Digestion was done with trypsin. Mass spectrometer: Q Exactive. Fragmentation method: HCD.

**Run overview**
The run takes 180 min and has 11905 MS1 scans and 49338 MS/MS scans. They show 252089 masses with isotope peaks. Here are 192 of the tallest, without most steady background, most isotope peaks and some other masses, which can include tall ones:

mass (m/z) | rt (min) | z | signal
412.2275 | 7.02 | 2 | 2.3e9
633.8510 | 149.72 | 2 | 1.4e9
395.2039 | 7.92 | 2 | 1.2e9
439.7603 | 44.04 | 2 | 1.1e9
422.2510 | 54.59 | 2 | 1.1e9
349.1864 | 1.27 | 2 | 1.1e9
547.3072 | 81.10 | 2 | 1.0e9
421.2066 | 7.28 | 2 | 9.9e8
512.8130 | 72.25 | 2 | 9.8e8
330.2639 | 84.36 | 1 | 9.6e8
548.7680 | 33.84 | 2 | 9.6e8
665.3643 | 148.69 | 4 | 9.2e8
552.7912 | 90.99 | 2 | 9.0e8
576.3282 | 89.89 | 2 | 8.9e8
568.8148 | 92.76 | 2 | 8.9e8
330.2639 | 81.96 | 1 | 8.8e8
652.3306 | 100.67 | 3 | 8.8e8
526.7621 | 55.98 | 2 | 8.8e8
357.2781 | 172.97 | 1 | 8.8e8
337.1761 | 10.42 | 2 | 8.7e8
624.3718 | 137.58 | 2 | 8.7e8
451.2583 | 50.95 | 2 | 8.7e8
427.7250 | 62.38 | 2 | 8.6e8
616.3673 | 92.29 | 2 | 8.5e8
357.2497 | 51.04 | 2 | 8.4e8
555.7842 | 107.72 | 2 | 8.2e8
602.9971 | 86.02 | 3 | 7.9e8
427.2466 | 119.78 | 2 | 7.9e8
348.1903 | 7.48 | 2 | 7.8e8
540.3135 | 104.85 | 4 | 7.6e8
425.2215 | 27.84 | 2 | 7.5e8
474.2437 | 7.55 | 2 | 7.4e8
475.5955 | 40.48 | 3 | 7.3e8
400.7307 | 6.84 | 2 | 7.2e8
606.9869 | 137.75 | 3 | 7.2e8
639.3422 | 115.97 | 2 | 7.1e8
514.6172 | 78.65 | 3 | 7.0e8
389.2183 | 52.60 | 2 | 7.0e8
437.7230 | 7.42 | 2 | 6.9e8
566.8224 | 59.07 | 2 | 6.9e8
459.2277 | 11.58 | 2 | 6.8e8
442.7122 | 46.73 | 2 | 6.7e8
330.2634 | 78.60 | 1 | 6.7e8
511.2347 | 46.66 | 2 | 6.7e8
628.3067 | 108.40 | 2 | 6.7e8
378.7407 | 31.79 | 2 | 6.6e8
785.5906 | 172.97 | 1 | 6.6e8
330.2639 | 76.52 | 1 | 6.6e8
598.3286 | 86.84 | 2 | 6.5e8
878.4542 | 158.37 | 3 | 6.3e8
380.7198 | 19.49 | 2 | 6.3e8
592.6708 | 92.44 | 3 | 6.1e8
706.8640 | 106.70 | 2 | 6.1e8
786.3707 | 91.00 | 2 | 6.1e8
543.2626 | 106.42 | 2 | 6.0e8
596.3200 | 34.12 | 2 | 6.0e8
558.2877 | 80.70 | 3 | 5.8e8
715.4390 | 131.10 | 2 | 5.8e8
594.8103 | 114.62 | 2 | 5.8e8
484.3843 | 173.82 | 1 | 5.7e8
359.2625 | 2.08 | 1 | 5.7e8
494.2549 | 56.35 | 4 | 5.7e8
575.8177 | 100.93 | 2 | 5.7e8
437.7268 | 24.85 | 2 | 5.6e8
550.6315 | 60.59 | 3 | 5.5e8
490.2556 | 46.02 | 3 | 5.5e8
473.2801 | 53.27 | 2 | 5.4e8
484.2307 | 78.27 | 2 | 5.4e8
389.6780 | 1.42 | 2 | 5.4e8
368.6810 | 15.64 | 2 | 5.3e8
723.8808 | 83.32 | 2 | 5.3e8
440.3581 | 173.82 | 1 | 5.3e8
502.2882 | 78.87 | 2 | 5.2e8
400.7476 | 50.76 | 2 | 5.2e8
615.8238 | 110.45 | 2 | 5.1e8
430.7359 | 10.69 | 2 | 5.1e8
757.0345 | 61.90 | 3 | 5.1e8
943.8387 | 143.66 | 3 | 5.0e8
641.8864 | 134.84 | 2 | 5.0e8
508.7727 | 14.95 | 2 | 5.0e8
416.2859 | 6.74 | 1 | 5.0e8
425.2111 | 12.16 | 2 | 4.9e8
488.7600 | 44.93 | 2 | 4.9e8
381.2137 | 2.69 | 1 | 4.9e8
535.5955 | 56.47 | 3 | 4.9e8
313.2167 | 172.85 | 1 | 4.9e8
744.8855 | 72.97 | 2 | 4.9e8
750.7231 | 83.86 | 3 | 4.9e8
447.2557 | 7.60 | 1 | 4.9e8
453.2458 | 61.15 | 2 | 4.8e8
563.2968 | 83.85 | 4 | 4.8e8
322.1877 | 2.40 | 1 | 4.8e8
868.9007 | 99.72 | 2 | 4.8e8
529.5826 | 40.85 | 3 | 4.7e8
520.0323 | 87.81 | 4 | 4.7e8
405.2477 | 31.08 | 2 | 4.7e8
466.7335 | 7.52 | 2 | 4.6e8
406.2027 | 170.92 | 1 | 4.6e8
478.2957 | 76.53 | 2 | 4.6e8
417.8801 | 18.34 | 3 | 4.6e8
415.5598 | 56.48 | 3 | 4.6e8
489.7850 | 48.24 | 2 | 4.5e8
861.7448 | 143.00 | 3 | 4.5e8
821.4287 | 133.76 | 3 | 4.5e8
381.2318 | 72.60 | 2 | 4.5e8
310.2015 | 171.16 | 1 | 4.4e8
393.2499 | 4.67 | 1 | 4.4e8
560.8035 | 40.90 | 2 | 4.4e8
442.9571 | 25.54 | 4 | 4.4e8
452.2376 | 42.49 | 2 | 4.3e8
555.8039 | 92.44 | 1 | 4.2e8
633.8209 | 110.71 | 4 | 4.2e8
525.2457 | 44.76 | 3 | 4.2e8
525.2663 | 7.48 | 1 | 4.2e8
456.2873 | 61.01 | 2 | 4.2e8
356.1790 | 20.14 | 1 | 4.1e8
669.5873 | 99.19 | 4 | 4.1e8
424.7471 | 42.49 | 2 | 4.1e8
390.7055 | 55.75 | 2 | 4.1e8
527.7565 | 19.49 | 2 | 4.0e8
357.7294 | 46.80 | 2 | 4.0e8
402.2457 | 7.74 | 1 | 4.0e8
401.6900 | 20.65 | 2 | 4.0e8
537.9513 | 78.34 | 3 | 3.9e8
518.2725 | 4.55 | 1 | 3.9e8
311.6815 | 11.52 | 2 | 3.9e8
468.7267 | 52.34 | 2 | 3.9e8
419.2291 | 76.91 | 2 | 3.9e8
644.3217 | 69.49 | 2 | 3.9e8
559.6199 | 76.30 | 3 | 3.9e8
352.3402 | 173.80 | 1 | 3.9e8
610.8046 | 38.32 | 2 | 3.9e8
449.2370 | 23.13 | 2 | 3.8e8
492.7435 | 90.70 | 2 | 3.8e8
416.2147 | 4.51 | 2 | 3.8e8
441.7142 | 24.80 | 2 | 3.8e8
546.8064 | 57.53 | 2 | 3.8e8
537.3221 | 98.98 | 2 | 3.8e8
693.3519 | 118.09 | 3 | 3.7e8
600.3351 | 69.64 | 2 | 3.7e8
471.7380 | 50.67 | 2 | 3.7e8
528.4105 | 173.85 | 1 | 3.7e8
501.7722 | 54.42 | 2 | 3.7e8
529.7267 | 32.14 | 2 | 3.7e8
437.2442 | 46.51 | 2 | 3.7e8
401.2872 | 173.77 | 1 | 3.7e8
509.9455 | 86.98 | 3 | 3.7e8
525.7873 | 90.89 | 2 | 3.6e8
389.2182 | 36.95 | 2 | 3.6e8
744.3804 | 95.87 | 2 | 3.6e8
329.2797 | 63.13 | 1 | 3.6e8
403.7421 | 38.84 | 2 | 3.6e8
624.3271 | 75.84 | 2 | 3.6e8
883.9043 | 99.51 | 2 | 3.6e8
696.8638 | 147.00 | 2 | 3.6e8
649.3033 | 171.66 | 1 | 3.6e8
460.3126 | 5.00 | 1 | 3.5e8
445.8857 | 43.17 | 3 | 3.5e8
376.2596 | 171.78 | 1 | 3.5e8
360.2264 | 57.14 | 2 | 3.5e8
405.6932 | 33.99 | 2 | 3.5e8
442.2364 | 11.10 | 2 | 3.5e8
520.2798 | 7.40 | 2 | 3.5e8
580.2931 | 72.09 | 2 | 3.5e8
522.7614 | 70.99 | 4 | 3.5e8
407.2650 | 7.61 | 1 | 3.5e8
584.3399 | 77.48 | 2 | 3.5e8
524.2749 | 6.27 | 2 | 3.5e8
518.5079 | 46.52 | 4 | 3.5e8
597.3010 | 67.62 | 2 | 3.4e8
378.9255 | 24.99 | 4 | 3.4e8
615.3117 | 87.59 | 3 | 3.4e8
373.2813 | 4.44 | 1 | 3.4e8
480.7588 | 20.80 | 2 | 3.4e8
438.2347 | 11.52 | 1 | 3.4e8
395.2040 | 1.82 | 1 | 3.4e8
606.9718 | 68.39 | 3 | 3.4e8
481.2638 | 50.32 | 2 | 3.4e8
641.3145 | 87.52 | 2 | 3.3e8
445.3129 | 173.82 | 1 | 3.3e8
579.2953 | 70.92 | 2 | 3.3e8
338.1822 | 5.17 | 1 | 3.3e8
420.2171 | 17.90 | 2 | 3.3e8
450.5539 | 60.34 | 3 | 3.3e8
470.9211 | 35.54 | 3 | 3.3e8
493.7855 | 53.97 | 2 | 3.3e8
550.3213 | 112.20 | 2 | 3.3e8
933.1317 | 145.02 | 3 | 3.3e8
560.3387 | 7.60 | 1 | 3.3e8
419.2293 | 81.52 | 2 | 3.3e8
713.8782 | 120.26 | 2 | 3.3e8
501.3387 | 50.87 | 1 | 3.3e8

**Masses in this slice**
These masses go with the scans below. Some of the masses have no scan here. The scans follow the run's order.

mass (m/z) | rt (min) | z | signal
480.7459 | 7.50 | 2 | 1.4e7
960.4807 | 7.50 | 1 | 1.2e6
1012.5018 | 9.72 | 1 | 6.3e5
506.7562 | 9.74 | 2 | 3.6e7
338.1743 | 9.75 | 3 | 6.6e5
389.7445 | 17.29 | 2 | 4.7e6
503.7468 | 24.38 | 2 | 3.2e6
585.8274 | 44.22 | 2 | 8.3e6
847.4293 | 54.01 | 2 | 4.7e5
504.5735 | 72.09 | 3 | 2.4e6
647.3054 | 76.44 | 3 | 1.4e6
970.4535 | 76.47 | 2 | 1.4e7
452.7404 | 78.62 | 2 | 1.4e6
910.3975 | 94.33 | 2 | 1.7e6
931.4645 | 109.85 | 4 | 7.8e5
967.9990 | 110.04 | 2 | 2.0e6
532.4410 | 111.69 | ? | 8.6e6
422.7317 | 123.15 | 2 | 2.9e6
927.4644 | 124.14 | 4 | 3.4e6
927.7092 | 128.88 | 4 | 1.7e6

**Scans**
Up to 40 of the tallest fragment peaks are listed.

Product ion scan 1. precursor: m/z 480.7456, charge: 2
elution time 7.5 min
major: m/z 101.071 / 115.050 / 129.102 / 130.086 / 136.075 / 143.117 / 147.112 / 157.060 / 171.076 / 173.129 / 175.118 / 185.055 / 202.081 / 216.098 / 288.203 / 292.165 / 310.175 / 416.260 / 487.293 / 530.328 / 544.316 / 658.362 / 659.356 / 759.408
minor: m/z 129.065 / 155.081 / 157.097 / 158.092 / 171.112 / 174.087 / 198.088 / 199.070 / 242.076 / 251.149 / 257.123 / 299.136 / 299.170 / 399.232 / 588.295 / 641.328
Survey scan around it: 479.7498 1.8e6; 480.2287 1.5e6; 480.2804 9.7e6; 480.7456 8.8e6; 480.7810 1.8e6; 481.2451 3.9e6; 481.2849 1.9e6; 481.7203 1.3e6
Top candidate: SNTNGAQIR (99%)
Assigned peaks: y1 at 175.118, y2 at 288.203, y3 at 416.260, y4 at 487.293, y5 at 544.316, y6 at 658.362, y7 at 759.408, b2 at 202.081, y1-17 at 158.092, y3-17 at 399.232, y6-17 at 641.328, b2-17 at 185.055, a2 at 174.087, internal-GAQ at 257.123, imm Q at 101.071

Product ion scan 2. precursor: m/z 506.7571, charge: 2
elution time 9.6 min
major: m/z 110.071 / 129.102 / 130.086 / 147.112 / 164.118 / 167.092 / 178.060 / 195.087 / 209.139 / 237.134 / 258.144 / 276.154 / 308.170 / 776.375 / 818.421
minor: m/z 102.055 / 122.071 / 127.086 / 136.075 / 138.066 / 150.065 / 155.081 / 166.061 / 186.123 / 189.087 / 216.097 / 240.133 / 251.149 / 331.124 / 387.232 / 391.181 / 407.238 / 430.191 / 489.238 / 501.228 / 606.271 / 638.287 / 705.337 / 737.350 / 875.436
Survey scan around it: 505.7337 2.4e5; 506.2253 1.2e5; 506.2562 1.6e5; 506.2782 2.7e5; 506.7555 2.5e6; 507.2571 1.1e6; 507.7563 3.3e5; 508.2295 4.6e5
Top candidate: HVGISQDEK (99%)
Assigned peaks: y1 at 147.112, y2 at 276.154, y3 at 391.181, y5 at 606.271, y7 at 776.375, y8 at 875.436, b2 at 237.134, b4 at 407.238, b7 at 737.350, y1-18 at 129.102, y1-17 at 130.086, y2-18 at 258.144, y4-18 at 501.228, a2 at 209.139, internal-SQ at 216.097, internal-SQD at 331.124, imm E at 102.055, imm H at 110.071

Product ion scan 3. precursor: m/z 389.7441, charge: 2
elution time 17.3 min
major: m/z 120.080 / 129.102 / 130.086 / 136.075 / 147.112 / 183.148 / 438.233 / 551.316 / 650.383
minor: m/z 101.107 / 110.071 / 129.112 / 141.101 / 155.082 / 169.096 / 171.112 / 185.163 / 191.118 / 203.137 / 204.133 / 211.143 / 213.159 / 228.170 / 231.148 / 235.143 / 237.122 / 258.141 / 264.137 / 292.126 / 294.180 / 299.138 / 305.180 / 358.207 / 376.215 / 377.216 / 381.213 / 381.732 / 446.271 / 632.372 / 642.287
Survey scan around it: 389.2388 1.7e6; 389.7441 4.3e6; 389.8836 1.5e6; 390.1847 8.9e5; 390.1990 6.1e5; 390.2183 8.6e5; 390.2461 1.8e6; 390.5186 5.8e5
Top candidate: KVIGSFK (95%)
Assigned peaks: y1 at 147.112, y2 at 294.180, y3 at 381.213, y4 at 438.233, y5 at 551.316, y6 at 650.383, b2 at 228.170, b6 at 632.372, y1-18 at 129.102, y1-17 at 130.086, b2-17 at 211.143, a1 at 101.107, internal-IG at 171.112, internal-VI-28 at 185.163, internal-VI at 213.159, internal-IGS at 258.141, internal-GSF at 292.126, imm F at 120.080

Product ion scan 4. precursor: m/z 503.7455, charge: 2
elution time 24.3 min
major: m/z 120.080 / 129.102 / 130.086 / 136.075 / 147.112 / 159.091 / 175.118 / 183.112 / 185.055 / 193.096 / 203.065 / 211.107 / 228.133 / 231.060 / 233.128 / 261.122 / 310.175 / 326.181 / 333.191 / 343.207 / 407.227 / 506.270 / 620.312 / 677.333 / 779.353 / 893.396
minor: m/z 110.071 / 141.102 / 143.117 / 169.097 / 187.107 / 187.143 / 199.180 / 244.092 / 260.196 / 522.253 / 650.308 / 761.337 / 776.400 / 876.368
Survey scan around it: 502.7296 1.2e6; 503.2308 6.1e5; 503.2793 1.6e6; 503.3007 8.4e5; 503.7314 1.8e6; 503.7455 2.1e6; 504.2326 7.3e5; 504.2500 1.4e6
Top candidate: LNEQDPYK (99%)
Assigned peaks: y1 at 147.112, y2 at 310.175, y3 at 407.227, y4 at 522.253, y5 at 650.308, y6 at 779.353, y7 at 893.396, b2 at 228.133, y1-18 at 129.102, y1-17 at 130.086, y6-18 at 761.337, y7-17 at 876.368, b2-17 at 211.107, imm Y at 136.075

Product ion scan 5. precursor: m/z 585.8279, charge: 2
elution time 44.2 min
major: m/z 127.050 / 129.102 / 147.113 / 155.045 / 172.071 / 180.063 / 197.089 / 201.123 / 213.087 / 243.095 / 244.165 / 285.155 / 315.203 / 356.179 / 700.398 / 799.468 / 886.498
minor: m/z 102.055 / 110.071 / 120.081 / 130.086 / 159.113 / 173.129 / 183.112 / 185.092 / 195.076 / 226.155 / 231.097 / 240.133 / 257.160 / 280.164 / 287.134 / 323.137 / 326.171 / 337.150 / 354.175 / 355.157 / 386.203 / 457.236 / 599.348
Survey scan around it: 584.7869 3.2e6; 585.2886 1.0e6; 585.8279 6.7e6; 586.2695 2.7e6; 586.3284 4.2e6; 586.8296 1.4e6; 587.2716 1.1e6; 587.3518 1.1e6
Top candidate: GNISVTANVAPK (99%)
Assigned peaks: y1 at 147.113, y2 at 244.165, y3 at 315.203, y6 at 599.348, y7 at 700.398, y8 at 799.468, y9 at 886.498, b2 at 172.071, b3 at 285.155, y1-18 at 129.102, y1-17 at 130.086, y2-18 at 226.155, b2-17 at 155.045, b4-18 at 354.175, b4-17 at 355.157, a3 at 257.160, internal-IS-28 at 173.129, internal-IS-18 at 183.112, internal-IS at 201.123, internal-TAN at 287.134, internal-VTAN at 386.203

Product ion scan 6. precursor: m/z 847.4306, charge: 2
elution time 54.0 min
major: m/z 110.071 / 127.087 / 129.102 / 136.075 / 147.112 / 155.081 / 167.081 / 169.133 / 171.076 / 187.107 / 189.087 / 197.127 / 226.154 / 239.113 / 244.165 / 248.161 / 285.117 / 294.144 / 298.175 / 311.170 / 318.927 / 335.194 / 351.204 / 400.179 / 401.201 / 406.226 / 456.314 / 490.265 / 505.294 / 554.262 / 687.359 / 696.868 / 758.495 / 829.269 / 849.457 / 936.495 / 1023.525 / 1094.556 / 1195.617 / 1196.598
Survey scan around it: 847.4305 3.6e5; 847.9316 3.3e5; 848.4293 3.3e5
Top candidate: STNPVTASSASSVVASTK (99%)
Assigned peaks: y1 at 147.112, y2 at 248.161, y3 at 335.194, y4 at 406.226, y5 at 505.294, y9 at 849.457, y10 at 936.495, y11 at 1023.525, y12 at 1094.556, y13 at 1195.617, b2 at 189.087, b4 at 400.179, y1-18 at 129.102, y15-18^2 at 687.359, b2-18 at 171.076, b3-18 at 285.117, internal-PV-28 at 169.133, internal-SV at 187.107, internal-PV at 197.127, internal-PVT at 298.175, internal-NPV at 311.170

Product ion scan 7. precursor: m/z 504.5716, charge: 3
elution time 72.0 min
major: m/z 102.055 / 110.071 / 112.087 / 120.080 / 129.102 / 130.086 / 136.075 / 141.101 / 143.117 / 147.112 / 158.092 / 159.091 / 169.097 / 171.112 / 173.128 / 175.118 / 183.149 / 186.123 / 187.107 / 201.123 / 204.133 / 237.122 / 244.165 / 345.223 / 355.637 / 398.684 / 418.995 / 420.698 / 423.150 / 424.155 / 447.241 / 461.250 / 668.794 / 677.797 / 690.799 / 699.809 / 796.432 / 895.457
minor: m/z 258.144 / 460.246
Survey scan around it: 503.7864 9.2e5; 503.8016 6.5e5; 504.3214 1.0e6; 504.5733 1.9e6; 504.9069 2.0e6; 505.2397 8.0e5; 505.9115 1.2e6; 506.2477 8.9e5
Top candidate: ISELNDTQLDAVR plus a calcium ion in place of two protons (+37.947 Da), site not determined (40%); or none of these (60%)
Assigned peaks: y1 at 175.118, y3 at 345.223, y4 at 460.246, y12^2 at 699.809, b2 at 201.123, y1-17 at 158.092, y12-18^2 at 690.799, a2 at 173.128, imm E at 102.055, imm R-17 at 112.087

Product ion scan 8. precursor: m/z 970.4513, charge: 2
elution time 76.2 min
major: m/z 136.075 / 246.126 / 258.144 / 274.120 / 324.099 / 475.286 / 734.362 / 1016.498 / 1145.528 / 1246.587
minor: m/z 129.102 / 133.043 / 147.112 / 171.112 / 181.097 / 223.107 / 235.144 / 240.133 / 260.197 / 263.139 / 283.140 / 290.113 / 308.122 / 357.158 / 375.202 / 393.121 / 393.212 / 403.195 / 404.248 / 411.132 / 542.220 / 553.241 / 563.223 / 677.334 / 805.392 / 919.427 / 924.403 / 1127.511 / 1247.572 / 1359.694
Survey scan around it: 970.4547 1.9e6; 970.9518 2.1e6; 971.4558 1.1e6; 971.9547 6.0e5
Top candidate: LGSYC[+57.0215]LTEPNAGSDAGSLK (99%)
Assigned peaks: y1 at 147.112, y2 at 260.197, y4 at 404.248, y5 at 475.286, y7 at 677.334, y8 at 734.362, y9 at 805.392, y11 at 1016.498, y12 at 1145.528, y13 at 1246.587, y14 at 1359.694, b2 at 171.112, b3 at 258.144, b8 at 924.403, y1-18 at 129.102, y12-18 at 1127.511, b3-18 at 240.133, b4-18 at 403.195, b5-18 at 563.223, internal-C[+57.0215]L-28 at 246.126, internal-C[+57.0215]L at 274.120, internal-PNA at 283.140, internal-GSY-18 at 290.113, internal-GSY at 308.122, internal-YC[+57.0215] at 324.099, internal-SYC[+57.0215]-18 at 393.121, internal-SYC[+57.0215] at 411.132, internal-PNAGSD at 542.220, imm C(cam) at 133.043, imm Y at 136.075

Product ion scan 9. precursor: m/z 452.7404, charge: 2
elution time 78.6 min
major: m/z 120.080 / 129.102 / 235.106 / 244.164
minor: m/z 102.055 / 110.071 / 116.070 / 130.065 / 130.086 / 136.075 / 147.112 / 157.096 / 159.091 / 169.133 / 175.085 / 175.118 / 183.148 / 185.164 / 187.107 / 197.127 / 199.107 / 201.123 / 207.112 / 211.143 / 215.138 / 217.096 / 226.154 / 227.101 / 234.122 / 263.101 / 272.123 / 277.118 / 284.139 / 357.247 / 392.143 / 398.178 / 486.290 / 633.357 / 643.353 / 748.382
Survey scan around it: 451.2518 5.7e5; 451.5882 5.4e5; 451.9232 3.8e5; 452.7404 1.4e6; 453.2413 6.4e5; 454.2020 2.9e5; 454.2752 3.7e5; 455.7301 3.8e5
Top candidate: GVDFELPK (95%)
Assigned peaks: y1 at 147.112, y2 at 244.164, y3 at 357.247, y4 at 486.290, y5 at 633.357, y6 at 748.382, b2 at 157.096, b3 at 272.123, y1-17 at 130.086, y2-18 at 226.154, a2 at 129.102, internal-LP-28 at 183.148, internal-LP at 211.143, internal-DF-28 at 235.106, internal-DF at 263.101, internal-FE at 277.118, internal-DFE at 392.143, imm E at 102.055, imm F at 120.080

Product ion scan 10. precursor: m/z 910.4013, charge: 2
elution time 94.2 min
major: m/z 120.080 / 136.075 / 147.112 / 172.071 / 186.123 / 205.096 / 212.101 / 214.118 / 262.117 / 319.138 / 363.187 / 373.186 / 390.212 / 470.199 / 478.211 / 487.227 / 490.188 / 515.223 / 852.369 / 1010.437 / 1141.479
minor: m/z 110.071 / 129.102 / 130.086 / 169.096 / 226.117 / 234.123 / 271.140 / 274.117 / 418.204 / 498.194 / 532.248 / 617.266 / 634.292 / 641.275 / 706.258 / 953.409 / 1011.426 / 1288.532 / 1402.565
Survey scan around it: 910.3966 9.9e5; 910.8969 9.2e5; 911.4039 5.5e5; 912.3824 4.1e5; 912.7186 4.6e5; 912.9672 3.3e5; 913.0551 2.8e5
Top candidate: FGNVNFMGTPNYDTDK (99%)
Assigned peaks: y1 at 147.112, y3 at 363.187, y4 at 478.211, y5 at 641.275, y7 at 852.369, y8 at 953.409, y9 at 1010.437, y10 at 1141.479, y11 at 1288.532, b2 at 205.096, b3 at 319.138, b4 at 418.204, b5 at 532.248, y1-18 at 129.102, y1-17 at 130.086, b5-17 at 515.223, a4 at 390.212, internal-GN at 172.071, internal-NV-28 at 186.123, internal-PN at 212.101, internal-NV at 214.118, internal-NF-28 at 234.123, internal-NF at 262.117, internal-GNV at 271.140, internal-PNYD at 490.188, imm F at 120.080, imm Y at 136.075

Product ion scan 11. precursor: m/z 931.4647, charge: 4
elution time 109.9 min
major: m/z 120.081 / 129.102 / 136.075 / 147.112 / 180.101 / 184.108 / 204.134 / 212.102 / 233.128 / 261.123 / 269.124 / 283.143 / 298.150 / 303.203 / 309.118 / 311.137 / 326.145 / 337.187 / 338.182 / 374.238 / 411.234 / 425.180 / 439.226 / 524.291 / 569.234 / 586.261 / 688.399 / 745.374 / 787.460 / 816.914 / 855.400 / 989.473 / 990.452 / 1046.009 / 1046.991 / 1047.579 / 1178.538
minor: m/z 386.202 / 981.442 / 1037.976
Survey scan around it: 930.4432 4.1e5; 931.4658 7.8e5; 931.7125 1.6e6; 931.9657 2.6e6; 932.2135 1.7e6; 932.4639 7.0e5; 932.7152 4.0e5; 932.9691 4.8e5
Top candidate: YFNPIGAHHTGTIGENPNGIPNNLM[+15.9949]PYVSQVAVGK (90%)
Assigned peaks: y1 at 147.112, y2 at 204.134, y3 at 303.203, y4 at 374.238, y7 at 688.399, y8 at 787.460, y10 at 1047.579, y10^2 at 524.291, y15^2 at 816.914, b2 at 311.137, b3 at 425.180, b16^2 at 855.400, b19^2 at 989.473, b20^2 at 1046.009, y1-18 at 129.102, b7-18 at 745.374, b11-17 at 1178.538, a2 at 283.143, internal-NP-28 at 184.108, internal-NP at 212.102, internal-PY-28 at 233.128, internal-PY at 261.123, internal-PNG at 269.124, internal-NPN at 326.145, internal-SQVA at 386.202, internal-IPNN at 439.226, internal-PNNLM[+15.9949] at 586.261, imm F at 120.081, imm Y at 136.075

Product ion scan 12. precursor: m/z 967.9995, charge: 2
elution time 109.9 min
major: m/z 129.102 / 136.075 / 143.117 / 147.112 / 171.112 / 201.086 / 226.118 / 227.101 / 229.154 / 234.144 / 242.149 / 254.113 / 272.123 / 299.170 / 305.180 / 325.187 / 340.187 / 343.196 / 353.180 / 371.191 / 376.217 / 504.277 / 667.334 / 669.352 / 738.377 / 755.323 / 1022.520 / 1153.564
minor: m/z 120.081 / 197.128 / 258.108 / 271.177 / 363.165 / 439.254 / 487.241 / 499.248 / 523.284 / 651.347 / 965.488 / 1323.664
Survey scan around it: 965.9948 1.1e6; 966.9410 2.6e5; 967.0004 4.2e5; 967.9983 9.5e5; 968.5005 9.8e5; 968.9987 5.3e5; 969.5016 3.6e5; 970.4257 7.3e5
Top candidate: EAAVLGAGIMGGGIAYQAASK (99%)
Assigned peaks: y1 at 147.112, y2 at 234.144, y3 at 305.180, y4 at 376.217, y5 at 504.277, y6 at 667.334, y7 at 738.377, y10 at 965.488, y11 at 1022.520, y12 at 1153.564, y14 at 1323.664, b2 at 201.086, b3 at 272.123, b4 at 371.191, b8 at 669.352, y1-18 at 129.102, b3-18 at 254.113, b4-18 at 353.180, b6-18 at 523.284, b8-18 at 651.347, a4 at 343.196, internal-AV-28 at 143.117, internal-AV at 171.112, internal-AAV at 242.149, internal-LGAG at 299.170, internal-AYQ at 363.165, imm Y at 136.075

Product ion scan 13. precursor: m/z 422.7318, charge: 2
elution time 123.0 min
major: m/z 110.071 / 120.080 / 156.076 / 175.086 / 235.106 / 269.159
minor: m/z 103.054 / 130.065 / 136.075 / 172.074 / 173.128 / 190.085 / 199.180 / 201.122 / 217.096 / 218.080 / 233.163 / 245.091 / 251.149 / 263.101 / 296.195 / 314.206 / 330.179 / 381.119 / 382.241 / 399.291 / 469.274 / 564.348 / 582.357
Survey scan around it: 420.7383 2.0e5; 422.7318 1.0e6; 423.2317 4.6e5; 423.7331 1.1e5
Top candidate: DFLSLIH (95%)
Assigned peaks: y1 at 156.076, y2 at 269.159, y3 at 382.241, y4 at 469.274, y5 at 582.357, b2 at 263.101, y2-18 at 251.149, y5-18 at 564.348, b2-18 at 245.091, a2 at 235.106, internal-LS-28 at 173.128, internal-LS at 201.122, internal-LSL-18 at 296.195, internal-LSL at 314.206, imm H at 110.071, imm F at 120.080

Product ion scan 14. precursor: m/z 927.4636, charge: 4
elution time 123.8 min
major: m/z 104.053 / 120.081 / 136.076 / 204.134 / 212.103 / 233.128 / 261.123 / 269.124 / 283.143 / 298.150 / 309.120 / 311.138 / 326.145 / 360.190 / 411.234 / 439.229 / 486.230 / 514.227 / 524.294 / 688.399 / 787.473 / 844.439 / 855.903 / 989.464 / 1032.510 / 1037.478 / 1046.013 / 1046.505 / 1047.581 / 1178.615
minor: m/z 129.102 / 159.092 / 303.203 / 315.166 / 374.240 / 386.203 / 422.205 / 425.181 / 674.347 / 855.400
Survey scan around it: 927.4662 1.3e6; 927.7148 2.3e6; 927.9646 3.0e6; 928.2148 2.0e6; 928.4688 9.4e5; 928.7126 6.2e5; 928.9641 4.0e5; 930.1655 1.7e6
Relative to scan 11, this peptide measures about 16.00 Da lighter. The peaks in common include scan 11's b20^2, y2, y3, y4, y7, y8, y10 and y10^2.
Top candidate: YFNPIGAHHTGTIGENPNGIPNNLMPYVSQVAVGK (90%)
Assigned peaks: y2 at 204.134, y3 at 303.203, y4 at 374.240, y7 at 688.399, y8 at 787.473, y10 at 1047.581, y10^2 at 524.294, y11 at 1178.615, b2 at 311.138, b3 at 425.181, b16^2 at 855.400, b19^2 at 989.464, b20^2 at 1046.013, y1-18 at 129.102, a2 at 283.143, internal-NP at 212.103, internal-PY-28 at 233.128, internal-PY at 261.123, internal-PNG at 269.124, internal-VSQ at 315.166, internal-NPN at 326.145, internal-PYV at 360.190, internal-SQVA at 386.203, internal-IPNN at 439.229, internal-PYVSQV at 674.347, imm M at 104.053, imm F at 120.081, imm Y at 136.076

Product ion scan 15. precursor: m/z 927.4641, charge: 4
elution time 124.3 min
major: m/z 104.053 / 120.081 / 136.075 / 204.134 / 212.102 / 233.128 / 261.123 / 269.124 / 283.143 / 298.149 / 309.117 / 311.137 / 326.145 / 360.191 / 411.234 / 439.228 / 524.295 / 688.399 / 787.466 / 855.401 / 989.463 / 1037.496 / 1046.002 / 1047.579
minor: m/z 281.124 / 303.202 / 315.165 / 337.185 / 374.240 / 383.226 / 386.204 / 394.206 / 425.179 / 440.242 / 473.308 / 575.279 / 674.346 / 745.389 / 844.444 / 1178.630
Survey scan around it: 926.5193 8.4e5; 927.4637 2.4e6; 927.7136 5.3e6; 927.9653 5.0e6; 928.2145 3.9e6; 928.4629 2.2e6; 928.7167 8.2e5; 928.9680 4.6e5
The same precursor as scan 14. Shared peaks include that scan's y2, y3, y4, y7, y8, y10, y10^2 and y11.
Top candidate: YFNPIGAHHTGTIGENPNGIPNNLMPYVSQVAVGK (90%)
Assigned peaks: y2 at 204.134, y3 at 303.202, y4 at 374.240, y5 at 473.308, y7 at 688.399, y8 at 787.466, y10 at 1047.579, y10^2 at 524.295, y11 at 1178.630, b2 at 311.137, b3 at 425.179, b9 at 1037.496, b16^2 at 855.401, b19^2 at 989.463, b20^2 at 1046.002, a2 at 283.143, internal-NP at 212.102, internal-PY-28 at 233.128, internal-PY at 261.123, internal-PNG at 269.124, internal-VSQ at 315.165, internal-NPN at 326.145, internal-PYV at 360.191, internal-SQVA at 386.204, internal-IPNN at 439.228, internal-PYVSQ at 575.279, internal-PYVSQV at 674.346, imm M at 104.053, imm F at 120.081, imm Y at 136.075

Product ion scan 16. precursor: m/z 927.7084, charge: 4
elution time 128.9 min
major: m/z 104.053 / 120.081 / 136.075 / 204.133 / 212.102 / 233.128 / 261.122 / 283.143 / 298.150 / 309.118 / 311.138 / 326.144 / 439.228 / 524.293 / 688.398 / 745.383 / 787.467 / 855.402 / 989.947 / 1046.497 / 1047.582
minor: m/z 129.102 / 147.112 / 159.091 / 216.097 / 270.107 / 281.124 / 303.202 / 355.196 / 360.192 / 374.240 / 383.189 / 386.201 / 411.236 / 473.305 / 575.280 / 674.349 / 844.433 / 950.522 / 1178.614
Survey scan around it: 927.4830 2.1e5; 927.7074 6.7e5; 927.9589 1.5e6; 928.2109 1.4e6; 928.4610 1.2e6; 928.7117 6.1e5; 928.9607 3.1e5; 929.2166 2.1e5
Relative to scan 15, this peptide measures about 0.98 Da heavier. The peaks in common include that scan's y3, y4, y5, y7, y8, y10, y10^2 and y11. Shifted by that mass, divided by the ion's charge: that scan's b19^2 to 989.947, b20^2 to 1046.497.
Top candidate: YFNPIGAHHTGTIGENPN[+0.9840]GIPNNLMPYVSQVAVGK (80%); or none of these (20%)
Assigned peaks: y1 at 147.112, y2 at 204.133, y3 at 303.202, y4 at 374.240, y5 at 473.305, y7 at 688.398, y8 at 787.467, y9 at 950.522, y10 at 1047.582, y10^2 at 524.293, y11 at 1178.614, b2 at 311.138, b16^2 at 855.402, b19^2 at 989.947, b20^2 at 1046.497, y1-18 at 129.102, a2 at 283.143, internal-NP at 212.102, internal-SQ at 216.097, internal-PY-28 at 233.128, internal-PY at 261.122, internal-PN[+0.9840]G at 270.107, internal-PNN at 326.144, internal-PYV at 360.192, internal-PN[+0.9840]GI at 383.189, internal-SQVA at 386.201, internal-IPNN at 439.228, internal-PYVSQ at 575.280, internal-PYVSQV at 674.349, imm M at 104.053, imm F at 120.081, imm Y at 136.075

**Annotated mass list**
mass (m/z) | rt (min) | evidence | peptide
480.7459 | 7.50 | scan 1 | SNTNGAQIR
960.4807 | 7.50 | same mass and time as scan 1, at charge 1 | SNTNGAQIR
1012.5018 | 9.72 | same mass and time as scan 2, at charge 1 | HVGISQDEK
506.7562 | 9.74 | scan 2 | HVGISQDEK
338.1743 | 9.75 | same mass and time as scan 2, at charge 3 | HVGISQDEK
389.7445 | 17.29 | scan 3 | KVIGSFK
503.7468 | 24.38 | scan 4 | LNEQDPYK
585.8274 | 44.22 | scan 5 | GNISVTANVAPK
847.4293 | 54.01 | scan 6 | STNPVTASSASSVVASTK
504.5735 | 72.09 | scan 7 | ISELNDTQLDAVR with a calcium ion in place of two protons (+37.947 Da); the site is not settled (only a guess)
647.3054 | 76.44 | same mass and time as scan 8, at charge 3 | LGSYC[+57.0215]LTEPNAGSDAGSLK
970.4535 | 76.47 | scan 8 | LGSYC[+57.0215]LTEPNAGSDAGSLK
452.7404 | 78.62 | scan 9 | GVDFELPK
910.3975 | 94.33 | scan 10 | FGNVNFMGTPNYDTDK
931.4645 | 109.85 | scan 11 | YFNPIGAHHTGTIGENPNGIPNNLM[+15.9949]PYVSQVAVGK
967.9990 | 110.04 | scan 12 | EAAVLGAGIMGGGIAYQAASK
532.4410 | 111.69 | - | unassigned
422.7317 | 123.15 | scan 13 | DFLSLIH
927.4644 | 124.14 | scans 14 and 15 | YFNPIGAHHTGTIGENPNGIPNNLMPYVSQVAVGK
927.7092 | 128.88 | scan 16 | YFNPIGAHHTGTIGENPN[+0.9840]GIPNNLMPYVSQVAVGK (uncertain)